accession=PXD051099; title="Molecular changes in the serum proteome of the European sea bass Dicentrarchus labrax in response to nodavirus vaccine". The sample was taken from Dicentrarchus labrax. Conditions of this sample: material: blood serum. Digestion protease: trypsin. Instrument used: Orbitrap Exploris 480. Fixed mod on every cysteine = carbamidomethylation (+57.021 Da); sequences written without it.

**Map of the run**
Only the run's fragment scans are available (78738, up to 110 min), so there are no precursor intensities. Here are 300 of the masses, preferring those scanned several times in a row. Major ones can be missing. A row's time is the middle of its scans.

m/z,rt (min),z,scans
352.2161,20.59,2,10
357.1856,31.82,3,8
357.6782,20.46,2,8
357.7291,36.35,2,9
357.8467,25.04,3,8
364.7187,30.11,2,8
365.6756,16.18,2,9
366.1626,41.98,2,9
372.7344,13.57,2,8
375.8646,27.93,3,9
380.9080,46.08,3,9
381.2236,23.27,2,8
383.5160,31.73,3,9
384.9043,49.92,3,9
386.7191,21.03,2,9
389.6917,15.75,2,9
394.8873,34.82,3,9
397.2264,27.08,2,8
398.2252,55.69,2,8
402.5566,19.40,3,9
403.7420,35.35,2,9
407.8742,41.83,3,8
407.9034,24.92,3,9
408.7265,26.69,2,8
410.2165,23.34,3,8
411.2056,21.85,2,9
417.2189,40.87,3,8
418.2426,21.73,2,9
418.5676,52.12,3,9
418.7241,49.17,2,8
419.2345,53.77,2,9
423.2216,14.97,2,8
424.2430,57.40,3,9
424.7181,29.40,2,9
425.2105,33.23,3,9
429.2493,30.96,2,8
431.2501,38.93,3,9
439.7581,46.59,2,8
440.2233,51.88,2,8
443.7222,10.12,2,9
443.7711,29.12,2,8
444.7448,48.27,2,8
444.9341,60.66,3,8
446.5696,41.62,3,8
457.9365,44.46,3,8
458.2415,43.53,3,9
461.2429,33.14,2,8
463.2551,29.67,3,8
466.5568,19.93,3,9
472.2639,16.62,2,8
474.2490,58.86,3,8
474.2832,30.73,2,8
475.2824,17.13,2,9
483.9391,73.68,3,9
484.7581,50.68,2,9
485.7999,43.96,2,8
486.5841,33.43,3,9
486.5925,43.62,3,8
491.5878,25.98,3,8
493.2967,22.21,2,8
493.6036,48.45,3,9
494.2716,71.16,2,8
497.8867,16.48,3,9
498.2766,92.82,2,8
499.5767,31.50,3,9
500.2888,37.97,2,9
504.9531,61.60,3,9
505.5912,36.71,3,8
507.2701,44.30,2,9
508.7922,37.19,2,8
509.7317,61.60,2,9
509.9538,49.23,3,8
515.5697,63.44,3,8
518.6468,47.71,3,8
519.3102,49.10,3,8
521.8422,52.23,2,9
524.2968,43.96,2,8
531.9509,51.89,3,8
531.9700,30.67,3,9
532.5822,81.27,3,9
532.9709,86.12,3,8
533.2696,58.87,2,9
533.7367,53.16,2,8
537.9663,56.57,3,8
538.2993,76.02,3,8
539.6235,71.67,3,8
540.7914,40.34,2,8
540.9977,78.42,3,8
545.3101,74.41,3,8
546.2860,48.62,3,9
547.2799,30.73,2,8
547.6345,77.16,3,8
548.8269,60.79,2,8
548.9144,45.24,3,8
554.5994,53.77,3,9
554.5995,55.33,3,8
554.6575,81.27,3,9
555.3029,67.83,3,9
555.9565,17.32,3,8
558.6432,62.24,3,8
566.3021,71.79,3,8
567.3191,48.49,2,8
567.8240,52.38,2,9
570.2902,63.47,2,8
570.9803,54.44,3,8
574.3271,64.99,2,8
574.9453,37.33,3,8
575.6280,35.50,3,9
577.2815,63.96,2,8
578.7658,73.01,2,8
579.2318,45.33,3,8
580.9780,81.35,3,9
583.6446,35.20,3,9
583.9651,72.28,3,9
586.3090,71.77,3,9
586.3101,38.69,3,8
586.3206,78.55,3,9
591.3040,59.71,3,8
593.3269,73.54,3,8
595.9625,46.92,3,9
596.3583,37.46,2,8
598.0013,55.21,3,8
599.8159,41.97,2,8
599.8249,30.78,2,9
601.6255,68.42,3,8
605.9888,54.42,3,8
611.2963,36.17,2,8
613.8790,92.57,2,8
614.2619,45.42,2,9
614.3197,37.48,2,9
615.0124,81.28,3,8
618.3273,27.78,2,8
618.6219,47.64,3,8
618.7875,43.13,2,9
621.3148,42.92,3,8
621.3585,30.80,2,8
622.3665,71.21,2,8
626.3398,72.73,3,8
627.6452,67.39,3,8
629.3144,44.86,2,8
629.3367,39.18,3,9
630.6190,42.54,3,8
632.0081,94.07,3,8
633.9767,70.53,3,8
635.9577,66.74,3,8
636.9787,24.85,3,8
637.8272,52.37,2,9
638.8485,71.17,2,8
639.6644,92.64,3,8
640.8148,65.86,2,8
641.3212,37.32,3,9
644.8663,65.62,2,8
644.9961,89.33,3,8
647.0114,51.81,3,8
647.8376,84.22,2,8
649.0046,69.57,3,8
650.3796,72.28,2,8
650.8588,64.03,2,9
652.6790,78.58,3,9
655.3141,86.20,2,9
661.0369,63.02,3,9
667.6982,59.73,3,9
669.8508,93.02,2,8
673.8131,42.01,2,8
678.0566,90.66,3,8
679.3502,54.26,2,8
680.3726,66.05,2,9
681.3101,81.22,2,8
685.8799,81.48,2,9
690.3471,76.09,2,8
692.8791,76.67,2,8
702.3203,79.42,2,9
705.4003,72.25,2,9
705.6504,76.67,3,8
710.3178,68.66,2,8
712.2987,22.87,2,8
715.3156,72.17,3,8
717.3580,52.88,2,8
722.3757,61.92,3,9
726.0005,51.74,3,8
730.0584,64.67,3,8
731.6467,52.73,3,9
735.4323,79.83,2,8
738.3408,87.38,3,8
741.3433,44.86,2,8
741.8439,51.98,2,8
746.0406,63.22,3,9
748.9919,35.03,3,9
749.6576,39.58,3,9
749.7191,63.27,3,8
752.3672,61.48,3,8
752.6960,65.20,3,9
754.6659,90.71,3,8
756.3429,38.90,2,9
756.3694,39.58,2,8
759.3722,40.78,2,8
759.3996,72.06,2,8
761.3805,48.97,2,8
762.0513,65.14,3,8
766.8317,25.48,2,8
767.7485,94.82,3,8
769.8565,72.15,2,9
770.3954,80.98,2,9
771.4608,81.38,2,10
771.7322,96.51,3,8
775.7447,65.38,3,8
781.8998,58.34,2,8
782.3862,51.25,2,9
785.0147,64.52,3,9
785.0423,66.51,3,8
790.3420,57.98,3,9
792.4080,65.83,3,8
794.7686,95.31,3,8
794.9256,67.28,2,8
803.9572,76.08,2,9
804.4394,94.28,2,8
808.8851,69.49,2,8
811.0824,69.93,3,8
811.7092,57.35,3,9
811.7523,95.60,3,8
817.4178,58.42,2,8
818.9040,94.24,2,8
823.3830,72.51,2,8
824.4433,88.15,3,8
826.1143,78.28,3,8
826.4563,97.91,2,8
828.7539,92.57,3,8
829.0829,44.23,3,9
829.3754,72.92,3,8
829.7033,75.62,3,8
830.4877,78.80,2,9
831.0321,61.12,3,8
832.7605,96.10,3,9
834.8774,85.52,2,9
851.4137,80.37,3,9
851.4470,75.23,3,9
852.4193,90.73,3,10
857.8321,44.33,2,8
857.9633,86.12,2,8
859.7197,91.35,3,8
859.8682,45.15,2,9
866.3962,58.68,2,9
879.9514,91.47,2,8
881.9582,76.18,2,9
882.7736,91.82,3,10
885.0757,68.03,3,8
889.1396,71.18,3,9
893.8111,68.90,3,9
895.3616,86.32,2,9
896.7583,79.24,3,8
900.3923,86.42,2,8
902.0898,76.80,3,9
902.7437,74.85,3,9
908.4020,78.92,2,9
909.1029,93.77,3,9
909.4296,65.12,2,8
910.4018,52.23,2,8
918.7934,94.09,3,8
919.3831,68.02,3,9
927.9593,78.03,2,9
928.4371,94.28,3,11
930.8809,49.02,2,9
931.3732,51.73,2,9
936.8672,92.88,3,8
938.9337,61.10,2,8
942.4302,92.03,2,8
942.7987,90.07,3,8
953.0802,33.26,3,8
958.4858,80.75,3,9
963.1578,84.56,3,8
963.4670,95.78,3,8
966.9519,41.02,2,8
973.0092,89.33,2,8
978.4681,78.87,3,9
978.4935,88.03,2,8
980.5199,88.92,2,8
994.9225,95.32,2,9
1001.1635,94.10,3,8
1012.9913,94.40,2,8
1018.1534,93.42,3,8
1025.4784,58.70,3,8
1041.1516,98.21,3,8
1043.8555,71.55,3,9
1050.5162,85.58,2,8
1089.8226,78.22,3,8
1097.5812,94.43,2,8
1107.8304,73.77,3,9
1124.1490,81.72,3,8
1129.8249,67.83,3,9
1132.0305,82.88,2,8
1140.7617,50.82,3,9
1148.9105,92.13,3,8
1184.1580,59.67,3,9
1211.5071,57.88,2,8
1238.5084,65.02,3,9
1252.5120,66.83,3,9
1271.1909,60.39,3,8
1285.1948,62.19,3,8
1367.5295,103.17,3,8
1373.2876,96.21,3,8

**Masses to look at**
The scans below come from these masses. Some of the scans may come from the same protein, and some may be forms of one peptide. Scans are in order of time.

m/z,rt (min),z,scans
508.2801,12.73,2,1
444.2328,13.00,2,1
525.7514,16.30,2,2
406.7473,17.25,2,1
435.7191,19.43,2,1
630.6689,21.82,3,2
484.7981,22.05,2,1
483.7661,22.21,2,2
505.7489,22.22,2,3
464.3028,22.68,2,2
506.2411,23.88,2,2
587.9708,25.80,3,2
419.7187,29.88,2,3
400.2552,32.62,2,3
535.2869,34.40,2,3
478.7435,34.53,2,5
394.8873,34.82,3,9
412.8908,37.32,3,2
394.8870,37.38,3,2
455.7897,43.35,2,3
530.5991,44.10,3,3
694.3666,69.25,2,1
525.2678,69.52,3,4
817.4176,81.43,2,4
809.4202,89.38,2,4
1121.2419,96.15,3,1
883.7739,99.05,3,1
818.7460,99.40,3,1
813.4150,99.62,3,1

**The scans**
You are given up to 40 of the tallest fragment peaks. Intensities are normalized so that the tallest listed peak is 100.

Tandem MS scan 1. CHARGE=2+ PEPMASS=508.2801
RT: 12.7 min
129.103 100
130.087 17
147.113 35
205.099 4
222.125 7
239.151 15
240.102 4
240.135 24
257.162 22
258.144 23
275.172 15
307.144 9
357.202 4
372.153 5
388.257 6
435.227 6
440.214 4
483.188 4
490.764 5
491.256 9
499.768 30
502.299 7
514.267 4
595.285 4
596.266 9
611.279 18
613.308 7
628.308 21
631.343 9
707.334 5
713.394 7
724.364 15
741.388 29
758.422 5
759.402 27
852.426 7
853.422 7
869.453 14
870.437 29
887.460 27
Ion assignments:
* 147.113 = y1+ +K
* 275.172 = y2+ +Q
* 388.257 = y3+ +I
* 502.299 = y4+ +N
* 631.343 = y5+ +E
* 759.402 = y6+ +Q
* 887.460 = y7+ +Q
* 257.162 = b2+ +KQ
* 514.267 = b4+ +QE
* 628.308 = b5+ +N
* 741.388 = b6+ +I
* 869.453 = b7+ +Q
* 435.227 = b7++
* 129.103 = y1-H2O+
* 130.087 = y1-NH3+
* 258.144 = y2-NH3+
* 870.437 = y7-NH3+
* 239.151 = b2-H2O+
* 240.135 = b2-NH3+
* 611.279 = b5-NH3+
* 724.364 = b6-NH3+
* 852.426 = b7-NH3+
* 713.394 = a6+
* 499.768 = precursor-NH3++
* 372.153 = int(QEN)
* 853.422 = b7-NH3+ M+1
Peptide candidates:
1) KQQENIQK	almost certain, 99%
Protein: B30.2/SPRY domain-containing protein (si:ch211-14a17.10, A0A8P4GA14)

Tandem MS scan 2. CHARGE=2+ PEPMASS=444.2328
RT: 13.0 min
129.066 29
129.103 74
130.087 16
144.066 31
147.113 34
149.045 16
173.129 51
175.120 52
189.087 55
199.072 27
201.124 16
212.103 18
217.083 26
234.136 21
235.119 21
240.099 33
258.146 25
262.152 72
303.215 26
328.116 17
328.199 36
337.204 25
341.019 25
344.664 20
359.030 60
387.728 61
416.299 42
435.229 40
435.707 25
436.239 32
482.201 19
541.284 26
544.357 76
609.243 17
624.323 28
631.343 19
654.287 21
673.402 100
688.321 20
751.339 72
Ion assignments:
* 147.113 = y1+ +K
* 631.343 = y5+
* 129.103 = y1-H2O+
* 130.087 = y1-NH3+
* 258.146 = y2-NH3+
* 240.099 = b2-NH3+
* 482.201 = b4-H2O+
* 435.229 = precursor-H2O++
Peptide candidates:
1) QQENIQK	highly likely, 90%
Protein: B30.2/SPRY domain-containing protein (si:ch211-14a17.10, A0A8P4GA14)

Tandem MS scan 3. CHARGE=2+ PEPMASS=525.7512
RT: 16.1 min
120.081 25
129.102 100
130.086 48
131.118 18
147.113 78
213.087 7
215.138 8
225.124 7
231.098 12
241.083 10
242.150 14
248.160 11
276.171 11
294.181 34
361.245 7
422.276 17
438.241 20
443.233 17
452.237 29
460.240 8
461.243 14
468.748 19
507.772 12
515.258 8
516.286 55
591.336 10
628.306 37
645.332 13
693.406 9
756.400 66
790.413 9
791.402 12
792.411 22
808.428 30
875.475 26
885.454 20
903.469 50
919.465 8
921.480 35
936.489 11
Ion assignments:
* 147.113 = y1+ +K
* 248.160 = y2+ +T
* 361.245 = y3+ +L
* 591.336 = y5+ +TE
* 792.411 = y7+ +SN
* 129.102 = y1-H2O+
* 130.086 = y1-NH3+
* 241.083 = b2-H2O+
* 231.098 = a2+
Peptide candidates:
1) EESNTELTK	almost certain, 99%
Protein: B30.2/SPRY domain-containing protein (si:ch211-14a17.10, A0A8P4GA14)

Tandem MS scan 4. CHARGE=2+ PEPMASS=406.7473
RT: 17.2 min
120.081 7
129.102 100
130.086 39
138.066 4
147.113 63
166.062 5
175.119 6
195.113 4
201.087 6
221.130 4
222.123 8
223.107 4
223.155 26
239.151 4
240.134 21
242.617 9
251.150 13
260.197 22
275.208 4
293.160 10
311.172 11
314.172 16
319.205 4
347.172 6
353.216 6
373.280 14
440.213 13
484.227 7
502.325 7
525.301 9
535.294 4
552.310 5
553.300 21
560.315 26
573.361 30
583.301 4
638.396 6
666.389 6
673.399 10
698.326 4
Ion assignments:
* 147.113 = y1+ +K
* 260.197 = y2+ +L
* 373.280 = y3+ +L
* 502.325 = y4+ +E
* 573.361 = y5+ +A
* 240.134 = b2+ +(-17.03)-QK
* 311.172 = b3+ +A
* 440.213 = b4+ +E
* 553.300 = b5+ +L
* 666.389 = b6+ +L
* 129.102 = y1-H2O+
* 130.086 = y1-NH3+
* 222.123 = b2-H2O+
* 223.107 = b2-NH3+
* 293.160 = b3-H2O+
* 535.294 = b5-H2O+
* 525.301 = a5+
* 201.087 = int(AE)
* 314.172 = int(AEL)
Peptide candidates:
1) (-17.03)-QKAELLK	almost certain, 99%
Protein: B30.2/SPRY domain-containing protein (si:ch211-14a17.10, A0A8P4GA14)

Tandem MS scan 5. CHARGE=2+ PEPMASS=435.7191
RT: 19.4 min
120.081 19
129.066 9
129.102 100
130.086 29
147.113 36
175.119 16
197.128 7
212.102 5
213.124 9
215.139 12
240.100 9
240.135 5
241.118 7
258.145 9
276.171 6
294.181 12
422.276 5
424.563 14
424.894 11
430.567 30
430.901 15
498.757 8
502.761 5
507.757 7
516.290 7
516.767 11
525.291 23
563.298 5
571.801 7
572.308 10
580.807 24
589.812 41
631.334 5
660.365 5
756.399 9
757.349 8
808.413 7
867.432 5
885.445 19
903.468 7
Ion assignments:
* 147.113 = y1+ +K
* 631.334 = y5+
* 240.100 = b2+ +(-17.03)-QQ
* 129.102 = y1-H2O+
* 130.086 = y1-NH3+
* 258.145 = y2-NH3+
* 212.102 = a2+
Peptide candidates:
1) (-17.03)-QQENIQK	highly likely, 90%
Protein: B30.2/SPRY domain-containing protein (si:ch211-14a17.10, A0A8P4GA14)

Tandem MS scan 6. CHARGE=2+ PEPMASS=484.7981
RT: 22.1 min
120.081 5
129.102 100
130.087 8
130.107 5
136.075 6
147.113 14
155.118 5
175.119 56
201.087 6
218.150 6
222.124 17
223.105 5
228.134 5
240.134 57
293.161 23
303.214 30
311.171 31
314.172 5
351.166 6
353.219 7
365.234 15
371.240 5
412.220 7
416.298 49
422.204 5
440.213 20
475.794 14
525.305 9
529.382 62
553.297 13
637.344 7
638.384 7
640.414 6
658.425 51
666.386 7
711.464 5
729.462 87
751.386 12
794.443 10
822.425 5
Relative to scan 4, this peptide measures about 156.10 Da heavier. Shared peaks include scan 4's b2+, b3+, b4+, b5+ and b6+. Shifted by that mass: scan 4's y1+ to 303.214 (y2+ here), y2+ to 416.298 (y3+ here), y3+ to 529.382 (y4+ here), y4+ to 658.425 (y5+ here), y5+ to 729.462 (y6+ here).
Ion assignments:
* 175.119 = y1+ +R
* 303.214 = y2+ +K
* 416.298 = y3+ +L
* 529.382 = y4+ +L
* 658.425 = y5+ +E
* 729.462 = y6+ +A
* 365.234 = y6++
* 240.134 = b2+ +(-17.03)-QK
* 311.171 = b3+ +A
* 440.213 = b4+ +E
* 553.297 = b5+ +L
* 666.386 = b6+ +L
* 640.414 = y5-H2O+
* 222.124 = b2-H2O+
* 223.105 = b2-NH3+
* 293.161 = b3-H2O+
* 422.204 = b4-H2O+
* 412.220 = a4+
* 525.305 = a5+
* 638.384 = a6+
* 475.794 = precursor-H2O++
* 201.087 = int(AE)
* 314.172 = int(AEL)
Peptide candidates:
1) (-17.03)-QKAELLKR	almost certain, 99%
Protein: B30.2/SPRY domain-containing protein (si:ch211-14a17.10, A0A8P4GA14)

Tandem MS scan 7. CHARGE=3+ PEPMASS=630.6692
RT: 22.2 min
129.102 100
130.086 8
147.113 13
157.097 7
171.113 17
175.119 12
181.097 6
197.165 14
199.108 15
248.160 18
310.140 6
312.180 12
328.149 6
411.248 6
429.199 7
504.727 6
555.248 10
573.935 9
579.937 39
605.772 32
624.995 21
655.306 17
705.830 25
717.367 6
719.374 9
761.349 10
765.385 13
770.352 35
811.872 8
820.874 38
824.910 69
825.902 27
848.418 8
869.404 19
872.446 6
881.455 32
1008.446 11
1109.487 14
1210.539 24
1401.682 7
Ion assignments:
* 147.113 = y1+ +K
* 248.160 = y2+ +T
* 717.367 = y12++
* 824.910 = y14++ +SQ
* 881.455 = y15++ +I
* 765.385 = b13++
* 872.446 = b15++ +LT
* 129.102 = y1-H2O+
* 130.086 = y1-NH3+
* 624.995 = precursor-NH3+++
Peptide candidates:
1) KISQLNREESNTELTK	highly likely, 90%
Protein: B30.2/SPRY domain-containing protein (si:ch211-14a17.10, A0A8P4GA14)

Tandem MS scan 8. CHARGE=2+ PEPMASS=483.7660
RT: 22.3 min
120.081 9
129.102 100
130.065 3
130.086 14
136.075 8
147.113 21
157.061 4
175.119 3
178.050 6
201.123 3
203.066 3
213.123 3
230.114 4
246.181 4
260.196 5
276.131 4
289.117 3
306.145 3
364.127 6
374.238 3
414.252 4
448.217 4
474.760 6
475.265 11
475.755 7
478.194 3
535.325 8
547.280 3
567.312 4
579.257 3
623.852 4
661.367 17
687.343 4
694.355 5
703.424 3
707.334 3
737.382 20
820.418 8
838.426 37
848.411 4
Ion assignments:
* 147.113 = y1+ +K
* 260.196 = y2+ +L
* 535.325 = y4+ +FQ
* 737.382 = y6+ +SD
* 838.426 = y7+ +T
* 707.334 = b6+
* 820.418 = b7+ +L
* 129.102 = y1-H2O+
* 130.086 = y1-NH3+
* 213.123 = b2-NH3+
* 474.760 = precursor-H2O++
* 478.194 = int(SDFQ)
* 120.081 = immonium F
Peptide candidates:
1) KTSDFQLK	almost certain, 99%
Protein: B30.2/SPRY domain-containing protein (si:ch211-14a17.10, A0A8P4GA14)

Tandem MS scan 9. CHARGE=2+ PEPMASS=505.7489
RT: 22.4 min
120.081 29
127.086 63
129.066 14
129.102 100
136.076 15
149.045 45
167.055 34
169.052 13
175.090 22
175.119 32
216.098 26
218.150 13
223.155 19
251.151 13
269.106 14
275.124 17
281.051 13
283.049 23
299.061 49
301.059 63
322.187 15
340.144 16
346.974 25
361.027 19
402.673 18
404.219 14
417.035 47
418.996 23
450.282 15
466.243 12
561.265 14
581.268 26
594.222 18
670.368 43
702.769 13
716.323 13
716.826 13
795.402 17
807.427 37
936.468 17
Ion assignments:
* 175.119 = y1+ +R
* 466.243 = y3+ +YQ
* 581.268 = y4+ +D
* 795.402 = y6+ +TI
* 216.098 = b2+ +TN
* 136.076 = immonium Y
Peptide candidates:
1) TNTIDYQR	about even, 60%
Protein: B30.2/SPRY domain-containing protein (si:ch211-14a17.10, A0A8P4GA14), if the peptide is right

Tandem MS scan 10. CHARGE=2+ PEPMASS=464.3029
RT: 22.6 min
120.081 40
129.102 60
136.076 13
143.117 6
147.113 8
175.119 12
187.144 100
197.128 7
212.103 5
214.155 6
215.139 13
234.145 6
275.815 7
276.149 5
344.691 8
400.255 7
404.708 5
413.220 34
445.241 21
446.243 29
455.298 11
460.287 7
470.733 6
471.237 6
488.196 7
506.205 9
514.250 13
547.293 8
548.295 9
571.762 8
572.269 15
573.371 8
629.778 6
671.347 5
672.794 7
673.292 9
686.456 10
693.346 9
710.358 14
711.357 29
Ion assignments:
* 147.113 = y1+ +K
* 460.287 = y4+ +NAK
* 573.371 = y5+ +L
* 686.456 = y6+ +L
* 129.102 = y1-H2O+
* 214.155 = a2+
* 455.298 = precursor-H2O++
Peptide candidates:
1) QLLLNAKK	highly likely, 90%
Protein: B30.2/SPRY domain-containing protein (si:ch211-14a17.10, A0A8P4GA14)

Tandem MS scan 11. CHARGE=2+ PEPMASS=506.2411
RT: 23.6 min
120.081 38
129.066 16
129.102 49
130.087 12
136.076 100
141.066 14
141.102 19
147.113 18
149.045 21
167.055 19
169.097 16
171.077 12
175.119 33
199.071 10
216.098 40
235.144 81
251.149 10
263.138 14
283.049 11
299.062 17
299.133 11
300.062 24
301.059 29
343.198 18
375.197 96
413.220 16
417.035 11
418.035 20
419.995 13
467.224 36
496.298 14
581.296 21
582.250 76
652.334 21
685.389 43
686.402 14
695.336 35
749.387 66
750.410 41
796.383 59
Ion assignments:
* 175.119 = y1+ +R
* 467.224 = y3+ +YQ(+0.98)
* 582.250 = y4+ +D
* 695.336 = y5+ +I
* 796.383 = y6+ +T
* 216.098 = b2+ +TN
* 199.071 = b2-NH3+
* 299.133 = b3-H2O+
* 136.076 = immonium Y
Peptide candidates:
1) TNTIDYQ(+0.98)R	almost certain, 98%
Protein: B30.2/SPRY domain-containing protein (si:ch211-14a17.10, A0A8P4GA14)

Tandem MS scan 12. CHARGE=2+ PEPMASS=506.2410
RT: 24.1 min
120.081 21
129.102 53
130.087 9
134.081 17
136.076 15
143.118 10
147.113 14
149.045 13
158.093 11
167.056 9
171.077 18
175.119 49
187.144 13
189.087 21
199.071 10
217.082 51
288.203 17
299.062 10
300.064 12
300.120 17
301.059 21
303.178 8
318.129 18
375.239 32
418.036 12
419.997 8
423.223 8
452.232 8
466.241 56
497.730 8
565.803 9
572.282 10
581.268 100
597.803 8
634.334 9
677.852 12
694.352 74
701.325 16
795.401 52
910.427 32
Ion assignments:
* 175.119 = y1+ +R
* 303.178 = y2+ +Q
* 466.241 = y3+ +Y
* 581.268 = y4+ +D
* 694.352 = y5+ +I
* 795.401 = y6+ +T
* 910.427 = y7+ +N(+0.98)
* 217.082 = b2+ +TN(+0.98)
* 318.129 = b3+ +T
* 158.093 = y1-NH3+
* 199.071 = b2-H2O+
* 300.120 = b3-H2O+
* 189.087 = a2+
* 497.730 = precursor-NH3++
* 136.076 = immonium Y
Peptide candidates:
1) TN(+0.98)TIDYQR	almost certain, 99%
Protein: B30.2/SPRY domain-containing protein (si:ch211-14a17.10, A0A8P4GA14)

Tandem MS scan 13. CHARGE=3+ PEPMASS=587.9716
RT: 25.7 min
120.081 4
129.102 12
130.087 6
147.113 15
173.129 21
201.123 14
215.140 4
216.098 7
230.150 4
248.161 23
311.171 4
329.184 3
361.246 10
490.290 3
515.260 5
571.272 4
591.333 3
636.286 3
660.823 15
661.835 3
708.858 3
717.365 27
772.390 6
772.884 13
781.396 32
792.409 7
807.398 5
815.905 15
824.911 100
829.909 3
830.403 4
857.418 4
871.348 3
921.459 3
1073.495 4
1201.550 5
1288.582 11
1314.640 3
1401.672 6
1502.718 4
Compared with scan 7, this peptide measures about 128.09 Da lighter. Shared peaks include that scan's y1+, y2+, y12++ and y14++.
Ion assignments:
* 147.113 = y1+ +K
* 248.161 = y2+ +T
* 361.246 = y3+ +L
* 490.290 = y4+ +E
* 591.333 = y5+ +T
* 792.409 = y7+ +SN
* 921.459 = y8+ +E
* 660.823 = y11++ +NRE
* 717.365 = y12++ +L
* 781.396 = y13++ +Q
* 824.911 = y14++ +S
* 201.123 = b2+ +IS
* 329.184 = b3+ +Q
* 1401.672 = b12+
* 129.102 = y1-H2O+
* 130.087 = y1-NH3+
* 230.150 = y2-H2O+
* 708.858 = y12-NH3++
* 772.390 = y13-H2O++
* 772.884 = y13-NH3++
* 815.905 = y14-H2O++
* 311.171 = b3-H2O+
* 173.129 = a2+
* 215.140 = int(LT)
* 216.098 = int(SQ)
Peptide candidates:
1) ISQLNREESNTELTK	almost certain, 99%
Protein: B30.2/SPRY domain-containing protein (si:ch211-14a17.10, A0A8P4GA14)

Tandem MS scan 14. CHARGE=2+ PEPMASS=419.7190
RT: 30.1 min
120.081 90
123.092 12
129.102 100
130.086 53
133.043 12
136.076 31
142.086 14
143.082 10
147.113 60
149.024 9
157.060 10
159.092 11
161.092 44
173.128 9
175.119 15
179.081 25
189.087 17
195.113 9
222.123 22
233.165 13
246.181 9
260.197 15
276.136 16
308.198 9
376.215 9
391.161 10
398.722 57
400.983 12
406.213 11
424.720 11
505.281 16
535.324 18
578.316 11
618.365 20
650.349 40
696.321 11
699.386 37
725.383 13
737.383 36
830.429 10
Against scan 8, the neutral mass is about 128.09 Da lighter. Recurring here: that scan's y1+, y2+, y4+ and y6+.
Ion assignments:
* 147.113 = y1+ +K
* 260.197 = y2+ +L
* 535.324 = y4+ +FQ
* 650.349 = y5+ +D
* 737.383 = y6+ +S
* 189.087 = b2+ +TS
* 129.102 = y1-H2O+
* 130.086 = y1-NH3+
* 161.092 = a2+
* 391.161 = int(DFQ)
* 120.081 = immonium F
Peptide candidates:
1) TSDFQLK	almost certain, 98%
Protein: B30.2/SPRY domain-containing protein (si:ch211-14a17.10, A0A8P4GA14)

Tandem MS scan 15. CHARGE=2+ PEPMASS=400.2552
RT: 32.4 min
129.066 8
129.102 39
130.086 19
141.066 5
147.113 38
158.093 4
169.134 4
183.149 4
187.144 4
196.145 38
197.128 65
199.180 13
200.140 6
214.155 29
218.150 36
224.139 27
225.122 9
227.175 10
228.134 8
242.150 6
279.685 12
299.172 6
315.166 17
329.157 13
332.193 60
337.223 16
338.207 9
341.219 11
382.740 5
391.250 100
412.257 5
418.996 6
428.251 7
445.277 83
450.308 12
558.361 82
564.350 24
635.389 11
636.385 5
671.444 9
Compared with scan 10, this peptide measures about 128.10 Da lighter. Recurring here: that scan's y1+. Shifted by that mass: that scan's y4+ to 332.193 (y3+ here), y5+ to 445.277 (y4+ here), y6+ to 558.361 (y5+ here).
Ion assignments:
* 147.113 = y1+ +K
* 218.150 = y2+ +A
* 332.193 = y3+ +N
* 445.277 = y4+ +L
* 558.361 = y5+ +L
* 279.685 = y5++
* 671.444 = y6+ +L
* 242.150 = b2+ +QL
* 129.102 = y1-H2O+
* 130.086 = y1-NH3+
* 200.140 = y2-H2O+
* 315.166 = y3-NH3+
* 428.251 = y4-NH3+
* 224.139 = b2-H2O+
* 225.122 = b2-NH3+
* 337.223 = b3-H2O+
* 338.207 = b3-NH3+
* 450.308 = b4-H2O+
* 564.350 = b5-H2O+
* 635.389 = b6-H2O+
* 214.155 = a2+
* 391.250 = precursor-H2O++
* 199.180 = int(LL-CO)
* 227.175 = int(LL)
* 228.134 = int(LN)
* 299.172 = int(LNA)
* 341.219 = int(LLN)
* 412.257 = int(LLNA)
Peptide candidates:
1) QLLLNAK	almost certain, 98%
Protein: B30.2/SPRY domain-containing protein (si:ch211-14a17.10, A0A8P4GA14)

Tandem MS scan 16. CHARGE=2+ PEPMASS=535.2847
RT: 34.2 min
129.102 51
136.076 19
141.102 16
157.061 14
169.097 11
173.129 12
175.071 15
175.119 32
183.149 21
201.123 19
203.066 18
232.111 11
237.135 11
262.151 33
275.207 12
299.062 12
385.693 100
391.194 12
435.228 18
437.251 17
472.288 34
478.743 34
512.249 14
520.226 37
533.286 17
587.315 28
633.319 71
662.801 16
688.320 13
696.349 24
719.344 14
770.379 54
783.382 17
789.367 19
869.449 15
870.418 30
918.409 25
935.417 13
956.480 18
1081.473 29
Ion assignments:
* 175.119 = y1+ +R
* 262.151 = y2+ +S
* 391.194 = y3+ +E
* 633.319 = y5+ +IE
* 770.379 = y6+ +H
* 385.693 = y6++
* 869.449 = y7+ +V
* 435.228 = y7++
* 956.480 = y8+ +S
* 478.743 = y8++
* 201.123 = b2+ +IS
* 437.251 = b4+ +VH
* 173.129 = a2+
* 237.135 = int(VH)
Peptide candidates:
1) ISVHIEESR	almost certain, 99%
Protein: B30.2/SPRY domain-containing protein (si:ch211-14a17.10, A0A8P4GA14)

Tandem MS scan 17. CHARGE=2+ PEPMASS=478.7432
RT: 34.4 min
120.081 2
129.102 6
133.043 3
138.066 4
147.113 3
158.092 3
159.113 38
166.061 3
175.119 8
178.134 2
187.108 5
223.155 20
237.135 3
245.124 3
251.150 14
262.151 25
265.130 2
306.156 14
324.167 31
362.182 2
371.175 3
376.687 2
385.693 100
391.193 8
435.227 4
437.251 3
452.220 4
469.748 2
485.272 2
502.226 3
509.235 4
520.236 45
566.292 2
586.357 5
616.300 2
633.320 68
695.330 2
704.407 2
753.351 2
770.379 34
Compared with scan 16, this peptide measures about 113.08 Da lighter. Recurring here: scan 16's y1+, y2+, y3+, y5+, y6+, y6++ and y7++. Moved by the same mass: that scan's b4+ to 324.167 (b3+ here).
Ion assignments:
* 175.119 = y1+ +R
* 262.151 = y2+ +S
* 391.193 = y3+ +E
* 520.236 = y4+ +E
* 633.320 = y5+ +I
* 770.379 = y6+ +H
* 385.693 = y6++
* 435.227 = y7++ +V
* 187.108 = b2+ +SV
* 324.167 = b3+ +H
* 437.251 = b4+ +I
* 566.292 = b5+ +E
* 695.330 = b6+ +E
* 158.092 = y1-NH3+
* 245.124 = y2-NH3+
* 502.226 = y4-H2O+
* 753.351 = y6-NH3+
* 376.687 = y6-H2O++
* 306.156 = b3-H2O+
* 159.113 = a2+
* 223.155 = int(HI-CO)
* 237.135 = int(VH)
* 251.150 = int(HI)
* 509.235 = int(HIEE)
Peptide candidates:
1) SVHIEESR	almost certain, 99%
Protein: B30.2/SPRY domain-containing protein (si:ch211-14a17.10, A0A8P4GA14)

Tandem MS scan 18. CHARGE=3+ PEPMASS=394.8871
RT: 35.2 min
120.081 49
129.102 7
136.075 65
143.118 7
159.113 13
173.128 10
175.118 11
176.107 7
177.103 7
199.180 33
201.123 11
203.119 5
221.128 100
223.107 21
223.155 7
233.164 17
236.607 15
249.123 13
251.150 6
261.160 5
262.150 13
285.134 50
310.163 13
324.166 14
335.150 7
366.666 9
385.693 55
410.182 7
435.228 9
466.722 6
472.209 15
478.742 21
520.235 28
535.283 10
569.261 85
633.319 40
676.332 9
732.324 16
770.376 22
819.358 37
Relative to scan 16, the neutral mass is about 113.08 Da heavier. The peaks in common include that scan's y1+, y2+, y5+, y6+, y6++, y7++ and y8++.
Ion assignments:
* 175.118 = y1+ +R
* 262.150 = y2+ +S
* 520.235 = y4+ +EE
* 633.319 = y5+ +I
* 770.376 = y6+ +H
* 385.693 = y6++
* 435.228 = y7++ +V
* 478.742 = y8++ +S
* 535.283 = y9++ +I
* 199.180 = a2+
* 324.166 = int(SVH)
Peptide candidates:
1) LISVHIEESR	almost certain, 99%
Protein: B30.2/SPRY domain-containing protein (si:ch211-14a17.10, A0A8P4GA14)
Looks chimeric with: TFLSYPHCR, charge 3, m/z 394.19; its peaks: b2+ 249.123, y2+ 335.150, y3+ 472.209, y4+ 569.261, y5+ 732.324, y6+ 819.358

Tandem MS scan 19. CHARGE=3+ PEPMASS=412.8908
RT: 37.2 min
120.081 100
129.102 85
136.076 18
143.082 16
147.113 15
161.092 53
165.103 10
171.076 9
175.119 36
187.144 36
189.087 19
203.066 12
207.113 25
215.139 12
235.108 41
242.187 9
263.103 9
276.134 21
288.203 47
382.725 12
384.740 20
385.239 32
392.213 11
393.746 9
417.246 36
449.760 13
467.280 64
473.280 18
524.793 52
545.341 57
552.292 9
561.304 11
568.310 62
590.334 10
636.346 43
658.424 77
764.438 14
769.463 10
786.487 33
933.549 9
Compared with scan 14, this peptide measures about 398.23 Da heavier. Shared peaks include scan 14's b2+. Shifted by that mass: that scan's y1+ to 545.341 (y4+ here), y2+ to 658.424 (y5+ here), y4+ to 933.549 (y7+ here).
Ion assignments:
* 175.119 = y1+ +R
* 288.203 = y2+ +L
* 417.246 = y3+ +E
* 545.341 = y4+ +K
* 658.424 = y5+ +L
* 786.487 = y6+ +Q
* 393.746 = y6++
* 933.549 = y7+ +F
* 467.280 = y7++
* 524.793 = y8++ +D
* 568.310 = y9++ +S
* 189.087 = b2+ +TS
* 769.463 = y6-NH3+
* 384.740 = y6-H2O++
* 171.076 = b2-H2O+
* 161.092 = a2+
* 203.066 = int(SD)
* 235.108 = int(DF-CO)
* 242.187 = int(LK)
* 263.103 = int(DF)
* 276.134 = int(FQ)
* 120.081 = immonium F
Peptide candidates:
1) TSDFQLKELR	almost certain, 99%
Protein: B30.2/SPRY domain-containing protein (si:ch211-14a17.10, A0A8P4GA14)

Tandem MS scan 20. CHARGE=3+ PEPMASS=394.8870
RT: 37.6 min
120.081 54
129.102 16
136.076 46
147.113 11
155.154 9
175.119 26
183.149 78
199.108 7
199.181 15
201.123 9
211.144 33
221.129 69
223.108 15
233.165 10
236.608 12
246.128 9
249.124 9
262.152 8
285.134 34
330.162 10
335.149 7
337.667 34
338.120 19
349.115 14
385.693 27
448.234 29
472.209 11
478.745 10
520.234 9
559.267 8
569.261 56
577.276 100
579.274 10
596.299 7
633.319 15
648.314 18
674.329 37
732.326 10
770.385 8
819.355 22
The same precursor as scan 18, but 2 min later. Shared peaks include that scan's y1+, y2+, y4+, y5+, y6+, y6++ and y8++.
Ion assignments:
* 175.119 = y1+ +R
* 262.152 = y2+ +S
* 520.234 = y4+ +EE
* 633.319 = y5+ +I
* 770.385 = y6+ +H
* 385.693 = y6++
* 478.745 = y8++ +SV
* 199.181 = a2+
Peptide candidates:
1) LISVHIEESR	highly likely, 90%
Protein: B30.2/SPRY domain-containing protein (si:ch211-14a17.10, A0A8P4GA14)
Looks chimeric with: TFLSYPHCR, charge 3, m/z 394.19; its peaks: b2+ 249.124, y2+ 335.149, y3+ 472.209, y4+ 569.261, y5+ 732.326, y6+ 819.355

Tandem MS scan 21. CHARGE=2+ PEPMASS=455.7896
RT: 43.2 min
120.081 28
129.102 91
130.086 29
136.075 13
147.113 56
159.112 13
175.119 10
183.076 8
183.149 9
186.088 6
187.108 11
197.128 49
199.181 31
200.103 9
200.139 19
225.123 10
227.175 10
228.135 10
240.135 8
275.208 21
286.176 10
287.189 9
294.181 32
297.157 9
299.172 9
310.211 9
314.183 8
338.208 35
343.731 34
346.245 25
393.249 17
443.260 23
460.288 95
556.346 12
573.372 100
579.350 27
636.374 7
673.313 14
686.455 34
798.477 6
Compared with scan 10, the neutral mass is about 17.03 Da lighter. Recurring here: scan 10's y1+, y4+, y5+ and y6+.
Ion assignments:
* 147.113 = y1+ +K
* 275.208 = y2+ +K
* 346.245 = y3+ +A
* 460.288 = y4+ +N
* 573.372 = y5+ +L
* 287.189 = y5++
* 686.455 = y6+ +L
* 343.731 = y6++
* 225.123 = b2+ +(-17.03)-QL
* 338.208 = b3+ +L
* 636.374 = b6+ +LNA
* 129.102 = y1-H2O+
* 130.086 = y1-NH3+
* 443.260 = y4-NH3+
* 556.346 = y5-NH3+
* 197.128 = a2+
* 310.211 = a3+
* 186.088 = int(NA)
* 199.181 = int(LL-CO)
* 200.139 = int(AK)
* 227.175 = int(LL)
* 228.135 = int(LN)
* 299.172 = int(LNA)
* 314.183 = int(NAK)
Peptide candidates:
1) (-17.03)-QLLLNAKK	almost certain, 99%
Protein: B30.2/SPRY domain-containing protein (si:ch211-14a17.10, A0A8P4GA14)

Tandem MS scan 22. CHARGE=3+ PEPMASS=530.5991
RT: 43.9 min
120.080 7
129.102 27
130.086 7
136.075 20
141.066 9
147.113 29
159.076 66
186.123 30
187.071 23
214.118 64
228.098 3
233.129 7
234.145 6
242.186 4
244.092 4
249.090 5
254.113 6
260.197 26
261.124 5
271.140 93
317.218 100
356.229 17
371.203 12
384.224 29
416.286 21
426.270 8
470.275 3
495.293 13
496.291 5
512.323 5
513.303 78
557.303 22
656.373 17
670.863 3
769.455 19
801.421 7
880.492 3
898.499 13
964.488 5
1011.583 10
Ion assignments:
* 147.113 = y1+ +K
* 234.145 = y2+ +S
* 371.203 = y3+ +H
* 470.275 = y4+ +V
* 557.303 = y5+ +S
* 656.373 = y6+ +V
* 769.455 = y7+ +L
* 898.499 = y8+ +E
* 1011.583 = y9+ +L
* 187.071 = b2+ +DA
* 244.092 = b3+ +G
* 129.102 = y1-H2O+
* 130.086 = y1-NH3+
* 880.492 = y8-H2O+
* 159.076 = a2+
Peptide candidates:
1) DAGSTM(+15.99)LELVSVHSK	almost certain, 99%
Protein: B30.2/SPRY domain-containing protein (si:ch211-14a17.10, A0A8P4GA14)

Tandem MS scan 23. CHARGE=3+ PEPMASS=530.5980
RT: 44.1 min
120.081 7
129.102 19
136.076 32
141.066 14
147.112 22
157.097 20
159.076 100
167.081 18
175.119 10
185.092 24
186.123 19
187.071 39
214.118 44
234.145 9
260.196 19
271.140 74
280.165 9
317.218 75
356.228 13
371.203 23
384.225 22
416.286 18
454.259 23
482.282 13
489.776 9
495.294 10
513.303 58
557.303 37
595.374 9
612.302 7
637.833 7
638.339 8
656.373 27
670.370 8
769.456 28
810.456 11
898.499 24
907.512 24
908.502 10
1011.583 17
The same precursor as scan 22 and at about the same time. Shared peaks include scan 22's y1+, y2+, y3+, y5+, y6+, y7+, y8+ and y9+.
Ion assignments:
* 147.112 = y1+ +K
* 234.145 = y2+ +S
* 371.203 = y3+ +H
* 557.303 = y5+ +SV
* 656.373 = y6+ +V
* 769.456 = y7+ +L
* 898.499 = y8+ +E
* 1011.583 = y9+ +L
* 187.071 = b2+ +DA
* 129.102 = y1-H2O+
* 159.076 = a2+
Peptide candidates:
1) DAGSTM(+15.99)LELVSVHSK	almost certain, 99%
Protein: B30.2/SPRY domain-containing protein (si:ch211-14a17.10, A0A8P4GA14)

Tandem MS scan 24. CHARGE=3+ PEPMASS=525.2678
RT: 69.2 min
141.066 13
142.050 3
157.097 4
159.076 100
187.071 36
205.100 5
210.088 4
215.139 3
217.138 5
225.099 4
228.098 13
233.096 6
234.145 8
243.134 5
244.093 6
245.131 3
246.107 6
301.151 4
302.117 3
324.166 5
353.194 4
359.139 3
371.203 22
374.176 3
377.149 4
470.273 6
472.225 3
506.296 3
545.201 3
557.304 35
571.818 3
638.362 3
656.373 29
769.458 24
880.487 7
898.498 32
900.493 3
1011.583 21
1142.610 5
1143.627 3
Relative to scan 23, the neutral mass is about 15.99 Da lighter. Recurring here: scan 23's b2+, y2+, y3+, y5+, y6+, y7+, y8+ and y9+.
Ion assignments:
* 234.145 = y2+ +SK
* 371.203 = y3+ +H
* 470.273 = y4+ +V
* 557.304 = y5+ +S
* 656.373 = y6+ +V
* 769.458 = y7+ +L
* 898.498 = y8+ +E
* 1011.583 = y9+ +L
* 506.296 = y9++
* 571.818 = y10++ +M
* 187.071 = b2+ +DA
* 244.093 = b3+ +G
* 353.194 = y3-H2O+
* 638.362 = y6-H2O+
* 880.487 = y8-H2O+
* 545.201 = b6-H2O+
* 159.076 = a2+
* 205.100 = int(TM-CO)
* 215.139 = int(LE-CO)
* 217.138 = int(ML-CO)
* 225.099 = int(HS)
* 228.098 = int(GST-H2O)
* 233.096 = int(TM)
* 243.134 = int(LE)
* 245.131 = int(ML)
* 246.107 = int(GST)
* 324.166 = int(SVH)
* 374.176 = int(MLE)
* 377.149 = int(GSTM)
Peptide candidates:
1) DAGSTMLELVSVHSK	almost certain, 99%
Protein: B30.2/SPRY domain-containing protein (si:ch211-14a17.10, A0A8P4GA14)

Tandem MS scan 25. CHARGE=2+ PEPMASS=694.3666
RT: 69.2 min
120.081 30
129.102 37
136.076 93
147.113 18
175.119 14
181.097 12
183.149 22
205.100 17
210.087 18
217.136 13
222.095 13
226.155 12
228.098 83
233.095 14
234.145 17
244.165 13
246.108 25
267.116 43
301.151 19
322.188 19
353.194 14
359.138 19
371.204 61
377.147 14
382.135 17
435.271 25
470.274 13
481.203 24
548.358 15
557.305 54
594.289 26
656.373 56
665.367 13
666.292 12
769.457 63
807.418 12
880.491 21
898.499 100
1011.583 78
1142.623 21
Relative to scan 24, this peptide measures about 186.06 Da lighter. The peaks in common include scan 24's y2+, y3+, y4+, y5+, y6+, y7+, y8+ and y9+.
Ion assignments:
* 147.113 = y1+ +K
* 234.145 = y2+ +S
* 371.204 = y3+ +H
* 470.274 = y4+ +V
* 557.305 = y5+ +S
* 656.373 = y6+ +V
* 769.457 = y7+ +L
* 898.499 = y8+ +E
* 1011.583 = y9+ +L
* 1142.623 = y10+ +M
* 246.108 = b3+ +GST
* 377.147 = b4+ +M
* 129.102 = y1-H2O+
* 353.194 = y3-H2O+
* 880.491 = y8-H2O+
* 228.098 = b3-H2O+
* 359.138 = b4-H2O+
* 205.100 = int(TM-CO)
* 233.095 = int(TM)
Peptide candidates:
1) GSTMLELVSVHSK	almost certain, 99%
Protein: B30.2/SPRY domain-containing protein (si:ch211-14a17.10, A0A8P4GA14)

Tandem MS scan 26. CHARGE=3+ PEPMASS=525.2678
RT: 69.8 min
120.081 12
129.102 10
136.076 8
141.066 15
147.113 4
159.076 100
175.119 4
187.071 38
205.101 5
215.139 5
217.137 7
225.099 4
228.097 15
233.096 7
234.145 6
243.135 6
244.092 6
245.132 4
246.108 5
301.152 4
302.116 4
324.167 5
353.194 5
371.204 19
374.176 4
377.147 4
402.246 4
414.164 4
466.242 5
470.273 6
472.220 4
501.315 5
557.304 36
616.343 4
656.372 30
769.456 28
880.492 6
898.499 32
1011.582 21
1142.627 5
The same precursor as scan 24. Recurring here: that scan's y2+, y3+, y4+, y5+, y6+, y7+, y8+ and y9+.
Ion assignments:
* 147.113 = y1+ +K
* 234.145 = y2+ +S
* 371.204 = y3+ +H
* 470.273 = y4+ +V
* 557.304 = y5+ +S
* 656.372 = y6+ +V
* 769.456 = y7+ +L
* 898.499 = y8+ +E
* 1011.582 = y9+ +L
* 1142.627 = y10+ +M
* 187.071 = b2+ +DA
* 244.092 = b3+ +G
* 129.102 = y1-H2O+
* 353.194 = y3-H2O+
* 880.492 = y8-H2O+
* 414.164 = b5-H2O+
* 159.076 = a2+
* 205.101 = int(TM-CO)
* 215.139 = int(LE-CO)
* 217.137 = int(ML-CO)
* 225.099 = int(HS)
* 228.097 = int(GST-H2O)
* 233.096 = int(TM)
* 243.135 = int(LE)
* 245.132 = int(ML)
* 246.108 = int(GST)
* 324.167 = int(SVH)
* 374.176 = int(MLE)
* 377.147 = int(GSTM)
Peptide candidates:
1) DAGSTMLELVSVHSK	almost certain, 99%
Protein: B30.2/SPRY domain-containing protein (si:ch211-14a17.10, A0A8P4GA14)

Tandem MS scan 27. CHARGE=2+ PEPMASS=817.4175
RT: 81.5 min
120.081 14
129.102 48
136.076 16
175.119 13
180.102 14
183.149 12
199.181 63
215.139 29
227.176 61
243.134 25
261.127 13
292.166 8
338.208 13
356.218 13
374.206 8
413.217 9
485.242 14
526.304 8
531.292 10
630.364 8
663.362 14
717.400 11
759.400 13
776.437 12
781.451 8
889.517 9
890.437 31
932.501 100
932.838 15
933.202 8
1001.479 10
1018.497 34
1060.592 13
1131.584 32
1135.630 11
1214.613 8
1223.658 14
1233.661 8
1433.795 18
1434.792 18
Ion assignments:
* 175.119 = y1+ +R
* 531.292 = y4+ +ENL
* 759.400 = y6+ +EV
* 890.437 = y7+ +M
* 1018.497 = y8+ +Q
* 1131.584 = y9+ +L
* 243.134 = b2+ +EI
* 356.218 = b3+ +L
* 1001.479 = y8-NH3+
* 1214.613 = y10-CH4SO+
* 338.208 = b3-H2O+
* 485.242 = b4-H2O+
* 215.139 = a2+
Peptide candidates:
1) EILM(+15.99)LQMEVENLR	almost certain, 99%
Protein: B30.2/SPRY domain-containing protein (si:ch211-14a17.10, A0A8P4GA14)

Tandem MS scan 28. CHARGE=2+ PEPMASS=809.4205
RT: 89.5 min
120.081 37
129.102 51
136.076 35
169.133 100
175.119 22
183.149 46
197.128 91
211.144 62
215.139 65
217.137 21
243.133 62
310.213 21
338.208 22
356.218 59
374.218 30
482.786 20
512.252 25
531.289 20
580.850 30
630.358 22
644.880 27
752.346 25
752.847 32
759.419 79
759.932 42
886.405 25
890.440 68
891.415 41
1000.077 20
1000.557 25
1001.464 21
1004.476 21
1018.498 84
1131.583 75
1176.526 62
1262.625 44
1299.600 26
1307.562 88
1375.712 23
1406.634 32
Against scan 27, the neutral mass is about 15.99 Da lighter. Shared peaks include that scan's b2+, b3+, y1+, y4+, y7+, y8+ and y9+.
Ion assignments:
* 175.119 = y1+ +R
* 531.289 = y4+ +ENL
* 630.358 = y5+ +V
* 890.440 = y7+ +ME
* 1018.498 = y8+ +Q
* 1131.583 = y9+ +L
* 1262.625 = y10+ +M
* 1375.712 = y11+ +L
* 243.133 = b2+ +EI
* 356.218 = b3+ +L
* 1001.464 = y8-NH3+
* 338.208 = b3-H2O+
* 215.139 = a2+
Peptide candidates:
1) EILMLQMEVENLR	almost certain, 99%
Protein: B30.2/SPRY domain-containing protein (si:ch211-14a17.10, A0A8P4GA14)
Looks chimeric with: IPVMGDLTYDFSMK, charge 2, m/z 808.89; its peaks: b2+ 211.144, b3+ 310.213, y4+ 512.252, y8+ 1004.476, y10+ 1176.526, y11+ 1307.562, y12+ 1406.634

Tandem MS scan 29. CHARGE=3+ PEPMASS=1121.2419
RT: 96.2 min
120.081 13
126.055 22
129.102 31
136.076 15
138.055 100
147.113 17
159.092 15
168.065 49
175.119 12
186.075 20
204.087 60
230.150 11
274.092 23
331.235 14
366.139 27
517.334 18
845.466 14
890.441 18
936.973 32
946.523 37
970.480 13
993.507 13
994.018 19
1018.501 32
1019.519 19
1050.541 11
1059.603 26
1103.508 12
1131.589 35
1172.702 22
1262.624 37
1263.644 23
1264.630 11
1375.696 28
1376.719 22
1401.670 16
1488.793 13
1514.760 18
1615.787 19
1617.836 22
Ion assignments:
* 175.119 = y1+ +R
* 890.441 = y7+
* 1018.501 = y8+ +Q
* 1131.589 = y9+ +L
* 1262.624 = y10+ +M
* 1375.696 = y11+ +L
* 1488.793 = y12+ +I
* 1617.836 = y13+ +E
* 970.480 = b8+
* 1401.670 = b12+
* 1514.760 = b13+ +L
* 1615.787 = b14+ +T
* 936.973 = b16++ +KE
* 993.507 = b17++ +I
Peptide candidates:
1) ISQLNREESNTELTKEILMLQMEVENLR isolated at M+1	highly likely, 90%
Protein: B30.2/SPRY domain-containing protein (si:ch211-14a17.10, A0A8P4GA14)

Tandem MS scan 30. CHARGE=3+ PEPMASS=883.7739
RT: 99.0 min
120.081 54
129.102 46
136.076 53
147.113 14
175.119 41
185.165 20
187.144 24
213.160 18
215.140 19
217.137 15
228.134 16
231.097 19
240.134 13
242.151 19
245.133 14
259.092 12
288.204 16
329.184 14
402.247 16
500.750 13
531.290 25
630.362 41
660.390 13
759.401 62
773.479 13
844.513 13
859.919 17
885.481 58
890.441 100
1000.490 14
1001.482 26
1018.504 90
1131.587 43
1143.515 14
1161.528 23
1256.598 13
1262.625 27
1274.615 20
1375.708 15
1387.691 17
Compared with scan 28, this peptide measures about 1031.47 Da heavier. The peaks in common include that scan's y1+, y4+, y5+, y7+, y8+, y9+, y10+ and y11+. Shifted by that mass: that scan's b2+ to 1274.615 (b11+ here), b3+ to 1387.691 (b12+ here).
Ion assignments:
* 175.119 = y1+ +R
* 288.204 = y2+ +L
* 402.247 = y3+ +N
* 531.290 = y4+ +E
* 630.362 = y5+ +V
* 759.401 = y6+ +E
* 890.441 = y7+ +M
* 1018.504 = y8+ +Q
* 1131.587 = y9+ +L
* 1262.625 = y10+ +M
* 1375.708 = y11+ +L
* 259.092 = b2+ +EE
* 1161.528 = b10+
* 1274.615 = b11+ +I
* 1387.691 = b12+ +L
* 1000.490 = y8-H2O+
* 1001.482 = y8-NH3+
* 500.750 = y8-H2O++
* 1143.515 = b10-H2O+
* 1256.598 = b11-H2O+
* 231.097 = a2+
* 187.144 = int(LT-CO)
* 215.140 = int(LT)
* 217.137 = int(LM-CO)
* 228.134 = int(NL)
* 242.151 = int(LQ)
* 245.133 = int(LM)
Peptide candidates:
1) EESNTELTKEILMLQMEVENLR	almost certain, 99%
Protein: B30.2/SPRY domain-containing protein (si:ch211-14a17.10, A0A8P4GA14)

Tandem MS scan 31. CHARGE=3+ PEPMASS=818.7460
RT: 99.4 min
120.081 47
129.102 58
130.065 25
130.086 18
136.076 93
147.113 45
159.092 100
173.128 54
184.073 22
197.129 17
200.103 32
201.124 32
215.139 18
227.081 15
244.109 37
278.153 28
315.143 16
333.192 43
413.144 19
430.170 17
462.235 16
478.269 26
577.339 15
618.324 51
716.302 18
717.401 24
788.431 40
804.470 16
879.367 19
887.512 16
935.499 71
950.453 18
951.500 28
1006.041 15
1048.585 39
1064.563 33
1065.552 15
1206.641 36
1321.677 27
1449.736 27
Ion assignments:
* 147.113 = y1+ +K
* 278.153 = y2+ +M
* 478.269 = y4+ +SI
* 577.339 = y5+ +V
* 804.470 = y7+ +NI
* 951.500 = y8+ +M(+15.99)
* 788.431 = y14++
* 716.302 = b6+
* 879.367 = b7+ +Y
* 129.102 = y1-H2O+
* 130.086 = y1-NH3+
* 136.076 = immonium Y
Peptide candidates:
1) QLEETDYAQAQLIM(+15.99)NIVSIMK	highly likely, 90%
Protein: B30.2/SPRY domain-containing protein (si:ch211-14a17.10, A0A8P4GA14)
Looks chimeric with: WGADGTIFAVGVEWK, charge 2, m/z 818.41; its peaks: b2+ 244.109, b3+ 315.143, y2+ 333.192, b4+ 430.170, y3+ 462.235, y5+ 618.324, y8+ 935.499, y9+ 1048.585, y12+ 1321.677, y14+ 1449.736

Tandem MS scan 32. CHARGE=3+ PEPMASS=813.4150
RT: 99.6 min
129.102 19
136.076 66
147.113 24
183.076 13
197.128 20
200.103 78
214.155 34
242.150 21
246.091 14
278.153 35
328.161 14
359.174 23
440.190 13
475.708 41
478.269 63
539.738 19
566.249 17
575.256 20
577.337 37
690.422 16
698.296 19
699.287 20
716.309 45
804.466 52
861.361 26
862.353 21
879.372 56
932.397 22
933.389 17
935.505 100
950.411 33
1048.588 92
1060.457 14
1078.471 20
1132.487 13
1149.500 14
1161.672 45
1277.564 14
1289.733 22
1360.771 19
Against scan 31, this peptide measures about 15.99 Da lighter. Recurring here: that scan's b6+, b7+, y1+, y2+, y4+, y5+ and y7+. Shifted by that mass: that scan's y8+ to 935.505.
Ion assignments:
* 147.113 = y1+ +K
* 278.153 = y2+ +M
* 478.269 = y4+ +SI
* 577.337 = y5+ +V
* 690.422 = y6+ +I
* 804.466 = y7+ +N
* 935.505 = y8+ +M
* 1048.588 = y9+ +I
* 1161.672 = y10+ +L
* 1289.733 = y11+ +Q
* 1360.771 = y12+ +A
* 242.150 = b2+ +QL
* 716.309 = b6+
* 879.372 = b7+ +Y
* 950.411 = b8+ +A
* 1078.471 = b9+ +Q
* 1149.500 = b10+ +A
* 1277.564 = b11+ +Q
* 129.102 = y1-H2O+
* 698.296 = b6-H2O+
* 699.287 = b6-NH3+
* 861.361 = b7-H2O+
* 862.353 = b7-NH3+
* 932.397 = b8-H2O+
* 933.389 = b8-NH3+
* 1060.457 = b9-H2O+
* 1132.487 = b10-NH3+
* 214.155 = a2+
* 200.103 = int(AQ)
* 246.091 = int(MN)
* 328.161 = int(QAQ)
* 359.174 = int(IMN)
* 136.076 = immonium Y
Peptide candidates:
1) QLEETDYAQAQLIMNIVSIMK	almost certain, 99%
Protein: B30.2/SPRY domain-containing protein (si:ch211-14a17.10, A0A8P4GA14)

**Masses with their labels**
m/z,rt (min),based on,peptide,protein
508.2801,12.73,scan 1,KQQENIQK,si:ch211-14a17.10
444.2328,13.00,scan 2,QQENIQK,si:ch211-14a17.10
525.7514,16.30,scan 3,EESNTELTK,si:ch211-14a17.10
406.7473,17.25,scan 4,(-17.03)-QKAELLK,si:ch211-14a17.10
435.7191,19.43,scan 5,(-17.03)-QQENIQK,si:ch211-14a17.10
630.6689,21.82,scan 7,KISQLNREESNTELTK,si:ch211-14a17.10
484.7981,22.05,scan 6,(-17.03)-QKAELLKR,si:ch211-14a17.10
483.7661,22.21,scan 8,KTSDFQLK,si:ch211-14a17.10
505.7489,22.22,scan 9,TNTIDYQR (uncertain),"si:ch211-14a17.10, if the peptide is right"
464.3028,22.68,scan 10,QLLLNAKK,si:ch211-14a17.10
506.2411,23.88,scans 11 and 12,TN(+0.98)TIDYQR,si:ch211-14a17.10
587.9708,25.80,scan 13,ISQLNREESNTELTK,si:ch211-14a17.10
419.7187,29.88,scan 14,TSDFQLK,si:ch211-14a17.10
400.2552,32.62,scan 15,QLLLNAK,si:ch211-14a17.10
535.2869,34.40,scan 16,ISVHIEESR,si:ch211-14a17.10
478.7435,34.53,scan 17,SVHIEESR,si:ch211-14a17.10
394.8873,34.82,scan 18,LISVHIEESR,si:ch211-14a17.10
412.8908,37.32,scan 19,TSDFQLKELR,si:ch211-14a17.10
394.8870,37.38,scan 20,LISVHIEESR,si:ch211-14a17.10
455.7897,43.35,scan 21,(-17.03)-QLLLNAKK,si:ch211-14a17.10
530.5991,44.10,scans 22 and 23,DAGSTM(+15.99)LELVSVHSK,si:ch211-14a17.10
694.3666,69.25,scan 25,GSTMLELVSVHSK,si:ch211-14a17.10
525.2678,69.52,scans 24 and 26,DAGSTMLELVSVHSK,si:ch211-14a17.10
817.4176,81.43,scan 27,EILM(+15.99)LQMEVENLR,si:ch211-14a17.10
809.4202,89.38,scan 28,EILMLQMEVENLR,si:ch211-14a17.10
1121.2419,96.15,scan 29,ISQLNREESNTELTKEILMLQMEVENLR isolated at M+1,si:ch211-14a17.10
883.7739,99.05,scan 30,EESNTELTKEILMLQMEVENLR,si:ch211-14a17.10
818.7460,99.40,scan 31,QLEETDYAQAQLIM(+15.99)NIVSIMK,si:ch211-14a17.10
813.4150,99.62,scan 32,QLEETDYAQAQLIMNIVSIMK,si:ch211-14a17.10

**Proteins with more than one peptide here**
- Scans 1, 2, 3, 4, 5, 6, 7, 8, 10, 11, 12, 13, 14, 15, 16, 17, 18, 19, 20, 21, 22, 23, 24, 25, 26, 27, 28, 29, 30, 31 and 32: 22 peptides of B30.2/SPRY domain-containing protein (si:ch211-14a17.10, A0A8P4GA14). These scans cover residues 260-274, 281-298, 302-356 and 364-392 of its 1580 residues. Scan 9 may belong here too.